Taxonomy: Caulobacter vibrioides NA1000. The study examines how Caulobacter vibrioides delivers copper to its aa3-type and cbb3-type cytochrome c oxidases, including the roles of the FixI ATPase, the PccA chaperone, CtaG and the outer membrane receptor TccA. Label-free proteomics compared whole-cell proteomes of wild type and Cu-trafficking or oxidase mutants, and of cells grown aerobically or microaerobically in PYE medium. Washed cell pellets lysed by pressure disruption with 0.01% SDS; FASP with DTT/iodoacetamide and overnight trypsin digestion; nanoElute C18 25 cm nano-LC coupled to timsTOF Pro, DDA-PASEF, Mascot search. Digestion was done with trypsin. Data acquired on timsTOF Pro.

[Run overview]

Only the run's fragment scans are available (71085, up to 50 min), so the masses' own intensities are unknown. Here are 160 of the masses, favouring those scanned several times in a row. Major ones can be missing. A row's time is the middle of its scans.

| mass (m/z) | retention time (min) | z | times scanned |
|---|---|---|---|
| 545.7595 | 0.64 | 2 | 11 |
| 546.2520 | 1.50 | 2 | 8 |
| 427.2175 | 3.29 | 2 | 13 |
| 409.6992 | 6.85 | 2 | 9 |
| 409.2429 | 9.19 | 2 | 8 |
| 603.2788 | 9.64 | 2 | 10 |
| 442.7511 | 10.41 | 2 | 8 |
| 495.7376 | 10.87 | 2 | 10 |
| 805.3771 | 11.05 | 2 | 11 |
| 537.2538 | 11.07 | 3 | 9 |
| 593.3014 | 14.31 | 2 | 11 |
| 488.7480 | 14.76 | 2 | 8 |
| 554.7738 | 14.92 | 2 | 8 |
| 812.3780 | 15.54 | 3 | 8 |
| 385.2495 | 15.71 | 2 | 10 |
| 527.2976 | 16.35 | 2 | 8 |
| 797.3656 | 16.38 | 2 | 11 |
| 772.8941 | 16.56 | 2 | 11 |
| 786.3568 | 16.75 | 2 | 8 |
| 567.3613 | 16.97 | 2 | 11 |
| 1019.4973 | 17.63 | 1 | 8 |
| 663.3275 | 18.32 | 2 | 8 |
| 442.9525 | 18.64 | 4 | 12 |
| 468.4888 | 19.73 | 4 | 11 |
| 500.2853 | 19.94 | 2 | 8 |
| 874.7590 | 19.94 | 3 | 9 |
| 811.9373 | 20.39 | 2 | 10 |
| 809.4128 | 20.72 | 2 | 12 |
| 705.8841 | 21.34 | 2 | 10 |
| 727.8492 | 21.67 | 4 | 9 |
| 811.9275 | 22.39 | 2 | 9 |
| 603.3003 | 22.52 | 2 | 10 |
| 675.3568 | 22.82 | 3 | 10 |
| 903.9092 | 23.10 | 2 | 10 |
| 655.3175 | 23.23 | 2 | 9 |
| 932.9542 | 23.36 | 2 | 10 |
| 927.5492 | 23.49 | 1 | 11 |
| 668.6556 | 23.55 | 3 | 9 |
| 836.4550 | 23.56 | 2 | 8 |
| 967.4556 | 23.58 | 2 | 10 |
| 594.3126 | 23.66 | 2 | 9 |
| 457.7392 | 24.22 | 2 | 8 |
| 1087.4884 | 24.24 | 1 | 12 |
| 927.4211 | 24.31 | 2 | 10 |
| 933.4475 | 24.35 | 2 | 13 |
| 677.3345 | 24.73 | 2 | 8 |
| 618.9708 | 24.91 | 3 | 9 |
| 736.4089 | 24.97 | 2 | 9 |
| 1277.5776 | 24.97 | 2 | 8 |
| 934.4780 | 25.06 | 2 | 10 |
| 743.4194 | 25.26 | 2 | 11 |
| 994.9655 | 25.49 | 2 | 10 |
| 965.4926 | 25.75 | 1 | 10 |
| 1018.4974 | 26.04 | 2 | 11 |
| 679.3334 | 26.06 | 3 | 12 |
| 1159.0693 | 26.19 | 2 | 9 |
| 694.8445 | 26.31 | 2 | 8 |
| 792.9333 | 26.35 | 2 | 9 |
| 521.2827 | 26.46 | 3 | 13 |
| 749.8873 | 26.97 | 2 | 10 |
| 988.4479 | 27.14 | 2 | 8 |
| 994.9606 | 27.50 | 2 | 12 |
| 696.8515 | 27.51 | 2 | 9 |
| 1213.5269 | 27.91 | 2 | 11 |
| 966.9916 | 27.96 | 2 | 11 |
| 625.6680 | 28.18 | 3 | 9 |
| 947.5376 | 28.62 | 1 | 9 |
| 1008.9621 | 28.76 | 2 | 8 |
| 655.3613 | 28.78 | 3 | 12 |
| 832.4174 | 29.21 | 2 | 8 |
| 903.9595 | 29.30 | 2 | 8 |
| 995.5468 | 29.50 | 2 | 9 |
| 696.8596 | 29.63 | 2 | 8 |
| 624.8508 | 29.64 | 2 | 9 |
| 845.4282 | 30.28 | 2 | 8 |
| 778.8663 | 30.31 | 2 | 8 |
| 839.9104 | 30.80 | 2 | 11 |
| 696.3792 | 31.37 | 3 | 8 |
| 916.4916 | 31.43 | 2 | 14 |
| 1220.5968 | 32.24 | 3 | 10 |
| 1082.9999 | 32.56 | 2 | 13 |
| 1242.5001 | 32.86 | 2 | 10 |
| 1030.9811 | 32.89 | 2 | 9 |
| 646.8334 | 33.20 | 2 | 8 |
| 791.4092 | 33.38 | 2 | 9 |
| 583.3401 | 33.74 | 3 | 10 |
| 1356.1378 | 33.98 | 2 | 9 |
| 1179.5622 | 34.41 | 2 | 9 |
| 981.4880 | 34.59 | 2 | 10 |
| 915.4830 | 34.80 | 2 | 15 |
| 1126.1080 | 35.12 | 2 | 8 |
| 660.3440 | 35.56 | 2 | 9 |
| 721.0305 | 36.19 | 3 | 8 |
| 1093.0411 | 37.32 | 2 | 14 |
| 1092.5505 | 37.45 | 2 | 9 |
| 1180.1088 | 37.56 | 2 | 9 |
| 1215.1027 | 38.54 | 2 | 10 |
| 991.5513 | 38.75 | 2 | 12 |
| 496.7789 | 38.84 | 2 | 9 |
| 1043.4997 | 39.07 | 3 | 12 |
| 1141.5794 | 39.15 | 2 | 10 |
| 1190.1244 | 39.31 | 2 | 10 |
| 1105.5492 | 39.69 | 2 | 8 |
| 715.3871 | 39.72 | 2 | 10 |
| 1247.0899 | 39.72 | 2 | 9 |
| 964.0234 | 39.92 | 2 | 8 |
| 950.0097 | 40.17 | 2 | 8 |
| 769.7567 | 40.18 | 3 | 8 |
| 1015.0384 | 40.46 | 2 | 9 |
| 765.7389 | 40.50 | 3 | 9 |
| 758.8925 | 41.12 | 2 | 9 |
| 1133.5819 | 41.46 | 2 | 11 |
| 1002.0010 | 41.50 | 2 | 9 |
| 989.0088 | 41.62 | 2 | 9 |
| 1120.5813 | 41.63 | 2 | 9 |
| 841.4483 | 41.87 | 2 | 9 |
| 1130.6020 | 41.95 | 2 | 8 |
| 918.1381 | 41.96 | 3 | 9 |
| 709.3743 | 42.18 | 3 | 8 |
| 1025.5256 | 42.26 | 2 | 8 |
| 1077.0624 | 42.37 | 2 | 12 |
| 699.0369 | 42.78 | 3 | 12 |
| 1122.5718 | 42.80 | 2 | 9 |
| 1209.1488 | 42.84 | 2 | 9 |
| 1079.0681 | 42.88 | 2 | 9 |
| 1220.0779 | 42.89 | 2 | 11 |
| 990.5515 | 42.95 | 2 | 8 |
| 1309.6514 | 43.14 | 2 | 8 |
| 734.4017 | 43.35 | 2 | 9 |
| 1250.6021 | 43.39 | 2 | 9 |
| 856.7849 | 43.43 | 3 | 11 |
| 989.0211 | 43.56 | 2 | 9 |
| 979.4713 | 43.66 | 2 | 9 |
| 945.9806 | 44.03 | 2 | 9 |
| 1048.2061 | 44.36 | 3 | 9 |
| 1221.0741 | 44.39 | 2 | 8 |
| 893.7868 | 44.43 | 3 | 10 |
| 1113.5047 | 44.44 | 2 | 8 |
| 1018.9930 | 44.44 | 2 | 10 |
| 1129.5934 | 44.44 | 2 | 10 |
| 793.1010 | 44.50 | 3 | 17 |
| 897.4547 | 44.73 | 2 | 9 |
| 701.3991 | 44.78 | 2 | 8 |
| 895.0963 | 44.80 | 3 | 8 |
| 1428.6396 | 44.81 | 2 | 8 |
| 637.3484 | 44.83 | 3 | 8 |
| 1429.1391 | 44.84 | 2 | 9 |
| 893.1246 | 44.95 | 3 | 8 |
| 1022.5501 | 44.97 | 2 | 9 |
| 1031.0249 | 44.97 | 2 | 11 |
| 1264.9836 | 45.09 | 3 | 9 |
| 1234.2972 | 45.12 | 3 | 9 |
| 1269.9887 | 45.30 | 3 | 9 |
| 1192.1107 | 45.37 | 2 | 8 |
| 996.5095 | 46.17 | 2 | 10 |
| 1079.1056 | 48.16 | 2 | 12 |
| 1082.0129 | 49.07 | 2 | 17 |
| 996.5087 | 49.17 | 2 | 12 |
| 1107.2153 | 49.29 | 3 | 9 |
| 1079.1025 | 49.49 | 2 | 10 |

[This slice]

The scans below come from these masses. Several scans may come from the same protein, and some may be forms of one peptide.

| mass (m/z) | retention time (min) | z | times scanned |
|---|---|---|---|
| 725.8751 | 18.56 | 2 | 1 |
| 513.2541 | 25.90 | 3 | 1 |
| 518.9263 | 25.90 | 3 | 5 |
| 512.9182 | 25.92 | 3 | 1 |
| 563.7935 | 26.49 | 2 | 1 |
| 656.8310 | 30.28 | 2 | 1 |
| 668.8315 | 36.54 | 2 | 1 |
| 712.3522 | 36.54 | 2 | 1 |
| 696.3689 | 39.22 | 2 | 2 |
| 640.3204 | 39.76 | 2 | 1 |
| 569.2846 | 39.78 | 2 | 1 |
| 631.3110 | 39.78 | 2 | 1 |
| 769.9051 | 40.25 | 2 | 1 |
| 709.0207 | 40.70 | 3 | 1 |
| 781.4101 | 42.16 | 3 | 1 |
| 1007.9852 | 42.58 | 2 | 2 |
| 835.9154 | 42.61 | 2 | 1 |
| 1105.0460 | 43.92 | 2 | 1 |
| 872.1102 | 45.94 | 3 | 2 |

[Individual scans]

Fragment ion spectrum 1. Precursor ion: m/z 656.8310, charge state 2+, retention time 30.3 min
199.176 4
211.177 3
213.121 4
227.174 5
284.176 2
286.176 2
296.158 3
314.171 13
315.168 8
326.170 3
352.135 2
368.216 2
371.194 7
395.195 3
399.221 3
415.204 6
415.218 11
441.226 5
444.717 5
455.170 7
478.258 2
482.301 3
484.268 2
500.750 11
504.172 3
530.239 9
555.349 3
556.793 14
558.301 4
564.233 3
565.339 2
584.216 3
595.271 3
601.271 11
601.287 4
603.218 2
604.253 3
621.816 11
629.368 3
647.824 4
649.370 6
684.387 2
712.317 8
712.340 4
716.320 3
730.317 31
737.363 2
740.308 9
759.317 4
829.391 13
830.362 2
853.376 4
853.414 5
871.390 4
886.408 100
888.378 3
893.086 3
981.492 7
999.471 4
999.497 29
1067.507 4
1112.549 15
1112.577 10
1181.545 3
ID: AEILGVEADMHK (99%)
Labelled peaks:
227.174: internal IL
284.176: y2
286.176: a3
296.158: b3-18
314.171: b3
399.221: internal LGVE
415.204: y7^2
415.218: y3
455.170: internal ADMH
484.268: b5
530.239: y4
556.793: y10^2
565.339: b6-18
601.271: y5
647.824: p-18^2
712.317: y6-18
730.317: y6
829.391: y7
886.408: y8
981.492: y9-18
999.497: y9
1112.577: y10

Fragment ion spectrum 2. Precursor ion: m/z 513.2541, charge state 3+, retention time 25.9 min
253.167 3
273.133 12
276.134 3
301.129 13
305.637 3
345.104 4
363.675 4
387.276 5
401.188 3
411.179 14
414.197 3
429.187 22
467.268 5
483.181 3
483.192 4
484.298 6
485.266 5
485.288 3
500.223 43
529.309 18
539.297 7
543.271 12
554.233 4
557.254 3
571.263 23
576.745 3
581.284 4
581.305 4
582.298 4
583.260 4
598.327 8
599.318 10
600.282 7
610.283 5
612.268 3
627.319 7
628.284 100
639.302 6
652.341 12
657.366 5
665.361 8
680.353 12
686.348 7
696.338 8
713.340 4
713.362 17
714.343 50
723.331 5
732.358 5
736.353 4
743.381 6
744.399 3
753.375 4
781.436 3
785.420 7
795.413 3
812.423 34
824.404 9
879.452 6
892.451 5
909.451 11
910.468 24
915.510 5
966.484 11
ID: HYQAAGPVDDN(-nh3)VLR (40%); or none of these (60%)
Labelled peaks:
273.133: a2
301.129: b2
305.637: b6-18^2
387.276: y3
401.188: a3
411.179: b3-18
429.187: b3
500.223: b4
543.271: a5
554.233: b5-17
571.263: b5
581.305: y5-18
599.318: y5
628.284: b6
696.338: y6-18
714.343: y6
824.404: b8
892.451: y8-18
910.468: y8

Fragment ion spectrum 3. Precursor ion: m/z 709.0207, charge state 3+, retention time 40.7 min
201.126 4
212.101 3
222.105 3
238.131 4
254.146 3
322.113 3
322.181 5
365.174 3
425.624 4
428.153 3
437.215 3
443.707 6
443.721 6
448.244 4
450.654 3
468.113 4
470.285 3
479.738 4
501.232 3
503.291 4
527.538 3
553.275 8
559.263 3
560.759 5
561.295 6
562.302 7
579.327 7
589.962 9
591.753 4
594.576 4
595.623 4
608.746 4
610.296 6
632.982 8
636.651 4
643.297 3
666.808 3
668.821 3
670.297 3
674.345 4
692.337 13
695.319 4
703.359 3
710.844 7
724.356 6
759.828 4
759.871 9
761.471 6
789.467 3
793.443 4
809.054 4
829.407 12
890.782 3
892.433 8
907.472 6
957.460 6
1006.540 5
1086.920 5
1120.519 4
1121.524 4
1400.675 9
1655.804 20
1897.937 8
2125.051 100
ID: DLIQHAIDVYAGHMSEVAR (99%)
Labelled peaks:
201.126: a2
437.215: internal HAID
443.707: y8^2
560.759: y10^2
561.295: y5
610.296: y11^2
632.982: y17^3
692.337: y6
703.359: p-17^3
724.356: y13^2
759.871: y14^2
829.407: y7
892.433: y16^2
957.460: y9
1120.519: y10
1121.524: y10+i
1655.804: y15
2125.051: p

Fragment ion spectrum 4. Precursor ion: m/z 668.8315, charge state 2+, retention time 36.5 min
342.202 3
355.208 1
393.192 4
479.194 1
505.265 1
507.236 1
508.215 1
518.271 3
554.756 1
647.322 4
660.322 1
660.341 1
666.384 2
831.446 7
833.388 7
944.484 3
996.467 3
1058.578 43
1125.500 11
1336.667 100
ID: YDARPIIDSMR (60%); or none of these (40%)
Labelled peaks:
342.202: internal IID
393.192: y3
508.215: y4
660.322: p-17^2
831.446: y7
944.484: b8
1058.578: y9
1336.667: p

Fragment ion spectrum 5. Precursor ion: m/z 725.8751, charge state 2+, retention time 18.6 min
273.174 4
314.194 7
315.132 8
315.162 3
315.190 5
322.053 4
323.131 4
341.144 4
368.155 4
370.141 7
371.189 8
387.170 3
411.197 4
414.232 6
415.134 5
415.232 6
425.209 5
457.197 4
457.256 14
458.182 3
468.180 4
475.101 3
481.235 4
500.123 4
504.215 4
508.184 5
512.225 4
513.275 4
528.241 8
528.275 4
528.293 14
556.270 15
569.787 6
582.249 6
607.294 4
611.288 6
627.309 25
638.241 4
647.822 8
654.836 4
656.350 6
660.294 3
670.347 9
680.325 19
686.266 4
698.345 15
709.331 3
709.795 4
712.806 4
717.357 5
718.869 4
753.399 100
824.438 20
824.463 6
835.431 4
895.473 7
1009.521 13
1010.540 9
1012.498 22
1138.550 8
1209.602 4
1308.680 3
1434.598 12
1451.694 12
ID: AAVAENAAPGAAPGQR (99%)
Labelled peaks:
315.132: internal AEN
371.189: internal AVAE
457.256: y4
528.275: a6
528.293: y5
556.270: b6
569.787: y12^2
627.309: b7
654.836: y14^2
656.350: y7
670.347: a8
680.325: b8-18
698.345: b8
717.357: p-17^2
753.399: y8
824.438: y9
895.473: y10
1009.521: y11
1138.550: y12
1209.602: y13
1308.680: y14

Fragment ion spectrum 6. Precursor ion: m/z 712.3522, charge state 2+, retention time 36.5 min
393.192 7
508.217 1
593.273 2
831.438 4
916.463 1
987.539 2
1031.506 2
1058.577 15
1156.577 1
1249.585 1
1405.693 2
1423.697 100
ID: SYDARPIIDSMR (99%)
Labelled peaks:
393.192: y3
508.217: y4
831.438: y7
987.539: y8
1031.506: b9
1058.577: y9
1156.577: y10-17
1249.585: b11
1423.697: p

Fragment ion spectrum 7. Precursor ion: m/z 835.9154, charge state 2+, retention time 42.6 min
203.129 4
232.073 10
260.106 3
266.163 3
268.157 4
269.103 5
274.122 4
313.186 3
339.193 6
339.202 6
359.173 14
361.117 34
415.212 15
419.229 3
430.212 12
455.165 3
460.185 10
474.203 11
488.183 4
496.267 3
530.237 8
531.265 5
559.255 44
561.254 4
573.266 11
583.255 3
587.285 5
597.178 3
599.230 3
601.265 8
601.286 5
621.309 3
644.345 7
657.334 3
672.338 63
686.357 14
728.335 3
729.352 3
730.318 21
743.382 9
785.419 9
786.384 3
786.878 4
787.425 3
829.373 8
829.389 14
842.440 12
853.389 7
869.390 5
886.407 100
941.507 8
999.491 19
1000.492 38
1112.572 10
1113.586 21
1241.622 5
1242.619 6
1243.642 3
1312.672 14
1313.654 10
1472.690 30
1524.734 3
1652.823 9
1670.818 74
Relative to scan 1, the neutral mass is about 358.17 Da heavier. The peaks in common include that scan's y3, y4, y5, y6, y7, y8, y9 and y10. Moved by the same mass: scan 1's b3 to 672.338 (b6 here), b5 to 842.440 (b8 here).
ID: VVC(cam)AEILGVEADMHK (99%)
Labelled peaks:
232.073: internal C(cam)A
260.106: internal VC(cam)
266.163: y2-18
359.173: b3
361.117: internal C(cam)AE
415.212: y3
430.212: b4
460.185: internal VC(cam)AE
474.203: internal C(cam)AEI
530.237: y4
559.255: b5
583.255: y5-18
601.286: y5
621.309: y11^2
644.345: a6
672.338: b6
728.335: y13-17^2
730.318: y6
785.419: b7
786.384: y14^2
829.389: y7
842.440: b8
869.390: y8-17
886.407: y8
941.507: b9
999.491: y9
1112.572: y10
1241.622: y11
1242.619: y11+i
1312.672: y12
1472.690: y13
1524.734: b14
1670.818: p

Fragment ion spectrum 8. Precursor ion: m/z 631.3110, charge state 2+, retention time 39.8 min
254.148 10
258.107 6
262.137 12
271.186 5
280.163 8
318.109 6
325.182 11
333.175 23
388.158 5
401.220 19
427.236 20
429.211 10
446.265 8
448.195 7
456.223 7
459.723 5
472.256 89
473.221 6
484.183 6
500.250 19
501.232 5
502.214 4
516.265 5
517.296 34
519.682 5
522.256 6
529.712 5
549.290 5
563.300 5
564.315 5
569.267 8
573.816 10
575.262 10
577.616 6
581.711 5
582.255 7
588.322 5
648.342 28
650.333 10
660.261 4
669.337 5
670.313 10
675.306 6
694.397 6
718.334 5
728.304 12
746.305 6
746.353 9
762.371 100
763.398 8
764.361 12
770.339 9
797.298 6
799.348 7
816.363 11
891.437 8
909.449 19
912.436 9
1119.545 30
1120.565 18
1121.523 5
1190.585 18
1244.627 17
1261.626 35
ID: AAD(-h2o)IFNMALADK (70%); or none of these (30%)
Labelled peaks:
262.137: y2
333.175: y3
429.211: internal AD(-h2o)IF
446.265: y4
472.256: a5
500.250: b5
517.296: y5
648.342: y6
728.304: b7-17
762.371: y7
799.348: b8-17
816.363: b8
891.437: y8-18
909.449: y8
912.436: b9-17
1119.545: y10
1190.585: y11
1261.626: p

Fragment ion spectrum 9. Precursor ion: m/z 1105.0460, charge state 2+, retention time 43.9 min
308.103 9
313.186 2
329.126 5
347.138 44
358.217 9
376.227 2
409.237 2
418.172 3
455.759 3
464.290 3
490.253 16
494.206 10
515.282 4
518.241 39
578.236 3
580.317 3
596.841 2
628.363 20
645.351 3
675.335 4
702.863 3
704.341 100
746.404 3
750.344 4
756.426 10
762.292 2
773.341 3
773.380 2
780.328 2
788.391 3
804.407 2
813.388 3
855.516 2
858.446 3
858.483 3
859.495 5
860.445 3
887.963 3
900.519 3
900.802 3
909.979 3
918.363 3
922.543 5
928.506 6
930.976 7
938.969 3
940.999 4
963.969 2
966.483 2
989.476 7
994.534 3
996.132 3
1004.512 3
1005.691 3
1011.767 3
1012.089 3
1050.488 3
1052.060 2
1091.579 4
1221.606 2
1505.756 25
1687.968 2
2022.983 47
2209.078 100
ID: KEGSLIQTAYEEGVPIFC(cam)PA (99%)
Labelled peaks:
329.126: y3-18
347.138: y3
494.206: y4
515.282: b5
518.241: internal PIFC(cam)
628.363: b6
675.335: b12^2
704.341: y6
756.426: b7
858.446: b16^2
860.445: y8
900.519: a9
928.506: b9
989.476: y9
1091.579: b10
1505.756: b14
2022.983: b18
2209.078: p

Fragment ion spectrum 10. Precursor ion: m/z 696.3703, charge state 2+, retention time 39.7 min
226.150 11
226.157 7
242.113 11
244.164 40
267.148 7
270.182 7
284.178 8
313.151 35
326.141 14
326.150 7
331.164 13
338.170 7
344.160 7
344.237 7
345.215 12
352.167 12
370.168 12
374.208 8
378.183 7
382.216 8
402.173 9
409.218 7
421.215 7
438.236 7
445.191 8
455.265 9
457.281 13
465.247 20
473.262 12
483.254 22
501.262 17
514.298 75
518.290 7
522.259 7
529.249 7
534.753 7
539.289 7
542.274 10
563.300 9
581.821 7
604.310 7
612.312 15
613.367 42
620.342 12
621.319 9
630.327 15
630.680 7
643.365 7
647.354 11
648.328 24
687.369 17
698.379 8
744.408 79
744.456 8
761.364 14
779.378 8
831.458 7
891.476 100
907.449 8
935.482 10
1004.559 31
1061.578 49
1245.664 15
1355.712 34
ID: AGTTGLFMVGGGVPK (99%)
Labelled peaks:
226.157: y2-18
244.164: y2
313.151: b4-18
331.164: b4
370.168: b5-18
378.183: internal FMV
457.281: y5
483.254: b6-18
501.262: b6
514.298: y6
581.821: y12^2
613.367: y7
620.342: a7
630.327: b7-18
648.328: b7
687.369: p-18^2
744.408: y8
761.364: b8-18
779.378: b8
891.476: y9
935.482: b10
1004.559: y10
1061.578: y11
1245.664: y13-18

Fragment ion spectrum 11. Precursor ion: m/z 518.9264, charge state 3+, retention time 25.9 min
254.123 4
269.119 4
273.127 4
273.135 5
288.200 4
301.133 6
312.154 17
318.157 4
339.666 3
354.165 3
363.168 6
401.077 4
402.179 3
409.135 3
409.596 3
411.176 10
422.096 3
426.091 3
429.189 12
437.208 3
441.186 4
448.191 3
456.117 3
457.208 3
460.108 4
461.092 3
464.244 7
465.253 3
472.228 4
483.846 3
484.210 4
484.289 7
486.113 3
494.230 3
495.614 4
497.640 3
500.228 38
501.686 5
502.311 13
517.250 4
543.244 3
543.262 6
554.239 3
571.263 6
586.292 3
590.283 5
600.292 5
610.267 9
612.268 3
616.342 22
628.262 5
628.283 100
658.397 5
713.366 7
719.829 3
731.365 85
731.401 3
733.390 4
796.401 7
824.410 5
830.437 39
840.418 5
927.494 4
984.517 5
ID: HYQAAGPVDDNVLR (99%)
Labelled peaks:
273.135: a2
288.200: y2
301.133: b2
312.154: internal PVD
354.165: b7-18^2
363.168: b7^2
411.176: b3-18
429.189: b3
464.244: y8^2
472.228: a4
484.289: y4-17
500.228: b4
554.239: b5-17
571.263: b5
600.292: a6
610.267: b6-18
616.342: y5
628.283: b6
713.366: y6-18
731.365: y6
824.410: b8
830.437: y7
927.494: y8
984.517: y9

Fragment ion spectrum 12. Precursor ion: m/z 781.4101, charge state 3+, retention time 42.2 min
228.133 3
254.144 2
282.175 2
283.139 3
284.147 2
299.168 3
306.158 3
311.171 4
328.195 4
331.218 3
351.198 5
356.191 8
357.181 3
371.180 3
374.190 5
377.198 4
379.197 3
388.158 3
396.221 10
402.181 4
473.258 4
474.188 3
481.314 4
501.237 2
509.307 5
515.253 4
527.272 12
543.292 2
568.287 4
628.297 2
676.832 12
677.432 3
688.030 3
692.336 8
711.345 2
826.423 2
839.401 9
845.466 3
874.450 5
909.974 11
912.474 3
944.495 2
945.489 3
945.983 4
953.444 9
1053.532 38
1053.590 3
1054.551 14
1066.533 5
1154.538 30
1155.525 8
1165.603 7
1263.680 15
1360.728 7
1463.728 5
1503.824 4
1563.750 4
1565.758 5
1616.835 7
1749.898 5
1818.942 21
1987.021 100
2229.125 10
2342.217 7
ID: LGGGAPAAMNAANEVAVAAFLDRR (90%)
Labelled peaks:
228.133: b3
283.139: internal GGAP
311.171: internal APAA
328.195: a5
331.218: y2
356.191: b5
874.450: y16^2
909.974: y17^2
945.489: y18^2
945.983: y18^2+i
1360.728: y12
1565.758: b18
1616.835: y15
1818.942: y17
1987.021: y19
2229.125: y23

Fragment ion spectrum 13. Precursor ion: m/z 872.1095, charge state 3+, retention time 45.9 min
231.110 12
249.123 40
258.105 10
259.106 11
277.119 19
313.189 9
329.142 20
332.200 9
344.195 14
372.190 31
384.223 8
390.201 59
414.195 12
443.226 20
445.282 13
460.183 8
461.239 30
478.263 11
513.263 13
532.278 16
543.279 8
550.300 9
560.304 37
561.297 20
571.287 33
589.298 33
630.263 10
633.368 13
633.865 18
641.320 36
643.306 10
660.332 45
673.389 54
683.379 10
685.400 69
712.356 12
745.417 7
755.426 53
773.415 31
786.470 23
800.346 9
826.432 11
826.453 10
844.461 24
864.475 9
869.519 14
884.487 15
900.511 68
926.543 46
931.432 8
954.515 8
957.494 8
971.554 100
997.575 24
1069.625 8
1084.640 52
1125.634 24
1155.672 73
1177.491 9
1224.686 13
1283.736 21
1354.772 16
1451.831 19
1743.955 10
ID: DAAAMGADWVMSAIVGAAGLAPTVAAAR (90%)
Labelled peaks:
258.105: b3
329.142: b4
460.183: b5
685.400: y7
869.519: y9
926.543: y10
997.575: y11
1125.634: y13
1224.686: y14

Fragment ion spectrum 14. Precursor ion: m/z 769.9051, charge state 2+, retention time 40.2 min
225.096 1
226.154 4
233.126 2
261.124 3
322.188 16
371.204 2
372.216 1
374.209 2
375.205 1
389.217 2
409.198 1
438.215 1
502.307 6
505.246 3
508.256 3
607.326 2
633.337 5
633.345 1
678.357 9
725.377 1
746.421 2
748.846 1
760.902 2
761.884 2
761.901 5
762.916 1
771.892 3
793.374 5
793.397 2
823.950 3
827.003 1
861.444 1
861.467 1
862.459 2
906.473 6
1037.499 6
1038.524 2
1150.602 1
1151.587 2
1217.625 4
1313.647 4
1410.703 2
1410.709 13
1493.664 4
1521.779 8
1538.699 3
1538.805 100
ID: KPYLMIDAVADFR (99%)
Labelled peaks:
226.154: b2
322.188: y2
371.204: b3-18
374.209: internal PYL
389.217: b3
502.307: b4
505.246: internal PYLM
508.256: y4
607.326: y5
633.345: b5
678.357: y6
746.421: b6
760.902: p-18^2
793.374: y7
861.444: b7
906.473: y8
1037.499: y9
1150.602: y10
1217.625: b11
1313.647: y11
1410.709: y12
1538.805: p

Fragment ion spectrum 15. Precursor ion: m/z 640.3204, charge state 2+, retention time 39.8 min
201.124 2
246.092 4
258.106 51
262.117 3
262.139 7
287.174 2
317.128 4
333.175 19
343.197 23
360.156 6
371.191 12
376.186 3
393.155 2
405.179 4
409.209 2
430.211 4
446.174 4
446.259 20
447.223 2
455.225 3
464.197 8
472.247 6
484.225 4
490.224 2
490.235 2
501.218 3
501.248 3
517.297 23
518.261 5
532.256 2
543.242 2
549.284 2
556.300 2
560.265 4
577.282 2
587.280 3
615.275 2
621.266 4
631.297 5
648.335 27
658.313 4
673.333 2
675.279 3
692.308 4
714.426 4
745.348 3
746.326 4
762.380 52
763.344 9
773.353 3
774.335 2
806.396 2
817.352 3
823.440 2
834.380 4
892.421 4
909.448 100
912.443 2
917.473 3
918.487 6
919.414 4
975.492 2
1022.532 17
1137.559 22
ID: AADIFNMALADK (99%)
Labelled peaks:
246.092: internal NM
258.106: b3
262.117: internal FN
262.139: y2
317.128: internal NMA
333.175: y3
343.197: a4
371.191: b4
376.186: internal DIF
393.155: internal FNM
430.211: internal NMAL
446.259: y4
447.223: internal ADIF
455.225: y8^2
464.197: internal FNMA
517.297: y5
518.261: b5
615.275: b6-17
648.335: y6
762.380: y7
763.344: b7
817.352: b8-17
834.380: b8
892.421: y8-17
909.448: y8
1022.532: y9
1137.559: y10

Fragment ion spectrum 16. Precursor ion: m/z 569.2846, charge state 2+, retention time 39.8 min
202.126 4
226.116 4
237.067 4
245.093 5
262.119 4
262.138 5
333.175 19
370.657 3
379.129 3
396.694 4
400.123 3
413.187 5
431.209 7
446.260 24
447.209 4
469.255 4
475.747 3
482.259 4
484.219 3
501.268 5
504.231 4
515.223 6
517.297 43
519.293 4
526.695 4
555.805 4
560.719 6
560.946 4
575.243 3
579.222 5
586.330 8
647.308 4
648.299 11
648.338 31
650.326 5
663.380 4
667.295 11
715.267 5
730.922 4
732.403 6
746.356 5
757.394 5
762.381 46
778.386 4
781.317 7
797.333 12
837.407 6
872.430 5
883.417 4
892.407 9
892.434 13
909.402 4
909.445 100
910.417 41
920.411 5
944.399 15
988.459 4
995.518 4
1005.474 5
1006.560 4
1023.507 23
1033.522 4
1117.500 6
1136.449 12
Compared with scan 15, the neutral mass is about 142.07 Da lighter. The peaks in common include scan 15's y2, y3, y4, y5, y6, y7 and y8.
ID: DIFNMALADK (99%)
Labelled peaks:
262.119: internal FN
262.138: y2
333.175: y3
446.260: y4
517.297: y5
648.338: y6
762.381: y7
892.434: y8-17
909.445: y8

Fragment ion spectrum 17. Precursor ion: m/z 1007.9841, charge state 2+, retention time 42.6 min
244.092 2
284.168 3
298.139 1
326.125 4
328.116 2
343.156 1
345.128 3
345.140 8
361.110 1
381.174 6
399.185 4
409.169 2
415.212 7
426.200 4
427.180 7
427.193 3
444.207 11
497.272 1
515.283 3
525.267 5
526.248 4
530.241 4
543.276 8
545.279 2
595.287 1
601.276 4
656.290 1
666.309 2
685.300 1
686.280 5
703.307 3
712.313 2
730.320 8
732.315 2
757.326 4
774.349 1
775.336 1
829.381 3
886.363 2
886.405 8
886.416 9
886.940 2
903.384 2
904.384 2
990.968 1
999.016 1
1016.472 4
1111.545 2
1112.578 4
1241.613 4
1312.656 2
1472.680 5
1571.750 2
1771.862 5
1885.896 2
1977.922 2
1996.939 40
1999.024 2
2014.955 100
Against scan 7, the neutral mass is about 344.14 Da heavier. Shared peaks include scan 7's y5, y6, y7, y8, y10, y11, y12 and y13. Shifted by that mass: scan 7's b3 to 703.307 (b6 here), b4 to 774.349 (b7 here), b5 to 903.384 (b8 here), b6 to 1016.472 (b9 here).
ID: QDTVVC(cam)AEILGVEADMHK (99%)
Labelled peaks:
244.092: b2
284.168: y2
328.116: b3-17
345.140: b3
415.212: y3
426.200: b4-18
427.180: b4-17
444.207: b4
515.283: a5
525.267: b5-18
526.248: b5-17
530.241: y4
543.276: b5
601.276: y5
685.300: b6-18
686.280: b6-17
703.307: b6
712.313: y6-18
730.320: y6
757.326: b7-17
774.349: b7
829.381: y7
886.363: b8-17
886.405: y8
903.384: b8
904.384: b8+i
1016.472: b9
1111.545: b10-18
1112.578: y10
1241.613: y11
1312.656: y12
1472.680: y13
1571.750: y14
1771.862: y16
2014.955: p

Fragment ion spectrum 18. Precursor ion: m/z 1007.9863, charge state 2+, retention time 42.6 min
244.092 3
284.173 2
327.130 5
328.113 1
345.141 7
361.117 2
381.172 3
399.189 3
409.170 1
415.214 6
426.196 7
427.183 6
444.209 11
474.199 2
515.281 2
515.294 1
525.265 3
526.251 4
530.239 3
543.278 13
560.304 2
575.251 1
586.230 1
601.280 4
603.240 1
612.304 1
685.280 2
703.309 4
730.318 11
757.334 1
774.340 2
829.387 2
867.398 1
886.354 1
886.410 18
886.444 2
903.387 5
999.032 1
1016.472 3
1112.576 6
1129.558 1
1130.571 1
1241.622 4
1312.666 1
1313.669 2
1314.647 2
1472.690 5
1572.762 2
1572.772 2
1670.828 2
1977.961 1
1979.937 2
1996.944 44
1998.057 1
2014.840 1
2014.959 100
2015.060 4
The same precursor as scan 17 and at about the same time. Recurring here: that scan's y5, y6, y7, y8, y10, y11, y12 and y13.
ID: QDTVVC(cam)AEILGVEADMHK (99%)
Labelled peaks:
244.092: b2
284.173: y2
327.130: b3-18
328.113: b3-17
345.141: b3
361.117: internal C(cam)AE
415.214: y3
426.196: b4-18
427.183: b4-17
444.209: b4
474.199: internal C(cam)AEI
515.281: a5
525.265: b5-18
526.251: b5-17
530.239: y4
543.278: b5
601.280: y5
612.304: y11-18^2
703.309: b6
730.318: y6
774.340: b7
829.387: y7
886.354: b8-17
886.410: y8
886.444: y16^2
903.387: b8
1016.472: b9
1112.576: y10
1129.558: b10
1130.571: b10+i
1241.622: y11
1312.666: y12
1313.669: y12+i
1472.690: y13
1670.828: y15
2014.959: p

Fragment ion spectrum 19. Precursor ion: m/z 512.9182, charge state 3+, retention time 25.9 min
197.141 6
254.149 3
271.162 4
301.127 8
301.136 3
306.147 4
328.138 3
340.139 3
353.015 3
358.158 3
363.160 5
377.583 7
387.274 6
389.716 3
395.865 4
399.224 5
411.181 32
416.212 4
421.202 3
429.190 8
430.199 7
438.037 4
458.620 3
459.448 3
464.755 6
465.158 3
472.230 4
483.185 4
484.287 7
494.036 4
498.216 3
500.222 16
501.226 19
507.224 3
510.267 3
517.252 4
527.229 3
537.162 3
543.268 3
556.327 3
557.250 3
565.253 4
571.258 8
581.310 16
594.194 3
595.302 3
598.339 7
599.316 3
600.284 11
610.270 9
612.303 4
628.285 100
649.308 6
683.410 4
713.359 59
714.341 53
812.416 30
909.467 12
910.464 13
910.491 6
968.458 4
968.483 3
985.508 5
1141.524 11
Against scan 11, the neutral mass is about 18.02 Da lighter. Shared peaks include that scan's b2, b3, b4, b5 and b6. Shifted by that mass: that scan's y7 to 812.416, y8 to 909.467.
ID: HYQAAGPVDD(-h2o)NVLR (60%); or HYQAAGPVD(-h2o)DNVLR (30%)
Same sequence; the site is what is uncertain.
Labelled peaks (best match):
254.149: internal GPV
301.127: b2
387.274: y3
411.181: b3-18
429.190: b3
472.230: a4
484.287: y4-17
500.222: b4
510.267: y10-18^2
543.268: a5
571.258: b5
581.310: y5-17
598.339: y5
600.284: a6
610.270: b6-18
628.285: b6
713.359: y6
812.416: y7
909.467: y8
910.464: y8+i

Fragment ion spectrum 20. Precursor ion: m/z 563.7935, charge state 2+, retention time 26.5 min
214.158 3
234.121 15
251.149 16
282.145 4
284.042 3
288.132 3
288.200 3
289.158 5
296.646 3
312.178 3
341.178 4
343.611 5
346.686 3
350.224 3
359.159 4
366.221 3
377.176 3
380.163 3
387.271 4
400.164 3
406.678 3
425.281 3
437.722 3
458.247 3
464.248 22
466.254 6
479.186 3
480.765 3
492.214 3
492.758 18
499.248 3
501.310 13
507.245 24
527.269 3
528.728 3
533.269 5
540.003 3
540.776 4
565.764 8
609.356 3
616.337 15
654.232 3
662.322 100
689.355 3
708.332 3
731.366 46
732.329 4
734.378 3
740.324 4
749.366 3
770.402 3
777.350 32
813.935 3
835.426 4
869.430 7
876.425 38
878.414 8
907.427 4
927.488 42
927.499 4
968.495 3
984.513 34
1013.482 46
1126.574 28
Compared with scan 11, the neutral mass is about 428.18 Da lighter. Recurring here: that scan's y2, y5, y6, y8, y8^2 and y9.
ID: AAGPVDDNVLR (99%)
Labelled peaks:
288.200: y2
387.271: y3
464.248: y8^2
492.758: y9^2
501.310: y4
616.337: y5
731.366: y6
740.324: b8
927.488: y8
984.513: y9

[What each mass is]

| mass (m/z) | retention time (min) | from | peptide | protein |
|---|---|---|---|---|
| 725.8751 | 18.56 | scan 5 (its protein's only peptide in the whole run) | AAVAENAAPGAAPGQR | Magnesium transporter MgtE intracellular domain-containing protein (A0A0H3C9Y2) (rests on one peptide) |
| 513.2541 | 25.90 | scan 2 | HYQAAGPVDDN(-nh3)VLR (only a guess) | CC_0359, if the peptide is right |
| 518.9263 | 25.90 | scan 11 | HYQAAGPVDDNVLR | CC_0359 |
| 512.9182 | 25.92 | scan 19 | HYQAAGPVDD(-h2o)NVLR (site uncertain) | CC_0359 |
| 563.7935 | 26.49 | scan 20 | AAGPVDDNVLR | CC_0359 |
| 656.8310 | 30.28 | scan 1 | AEILGVEADMHK | CC_0359 |
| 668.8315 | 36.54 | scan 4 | YDARPIIDSMR (uncertain) | CC_0359, if the peptide is right |
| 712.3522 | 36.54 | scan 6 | SYDARPIIDSMR | CC_0359 |
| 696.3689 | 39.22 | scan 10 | AGTTGLFMVGGGVPK | CC_0359 |
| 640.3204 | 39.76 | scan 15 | AADIFNMALADK | CC_0359 |
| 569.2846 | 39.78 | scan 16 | DIFNMALADK | CC_0359 |
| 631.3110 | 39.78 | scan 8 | AAD(-h2o)IFNMALADK (uncertain) | CC_0359, if the peptide is right |
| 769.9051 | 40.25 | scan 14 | KPYLMIDAVADFR | CC_0359 |
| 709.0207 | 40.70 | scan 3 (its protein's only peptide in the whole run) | DLIQHAIDVYAGHMSEVAR | tacA (rests on one peptide) |
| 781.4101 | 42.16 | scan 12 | LGGGAPAAMNAANEVAVAAFLDRR | dxr |
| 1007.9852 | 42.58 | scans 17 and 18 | QDTVVC(cam)AEILGVEADMHK | CC_0359 |
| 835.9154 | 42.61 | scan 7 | VVC(cam)AEILGVEADMHK | CC_0359 |
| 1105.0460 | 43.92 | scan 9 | KEGSLIQTAYEEGVPIFC(cam)PA | CC_0359 |
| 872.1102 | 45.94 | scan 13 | DAAAMGADWVMSAIVGAAGLAPTVAAAR | dxr |

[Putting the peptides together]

- Scans 1, 6, 7, 9, 10, 11, 14, 15, 16, 17, 18, 19 and 20: 11 peptides of Deoxyhypusine synthase-like protein (CC_0359, Q9AB72). These scans cover residues 42-53, 65-76, 129-142, 198-217, 239-251, 260-274 and 278-295 of its 367 residues. Scans 2, 4 and 8 may belong here too.
- Scans 12 and 13: 2 peptides of 1-deoxy-D-xylulose 5-phosphate reductoisomerase (dxr, B8GWR7). These scans cover residues 91-118 and 320-343 of its 399 residues.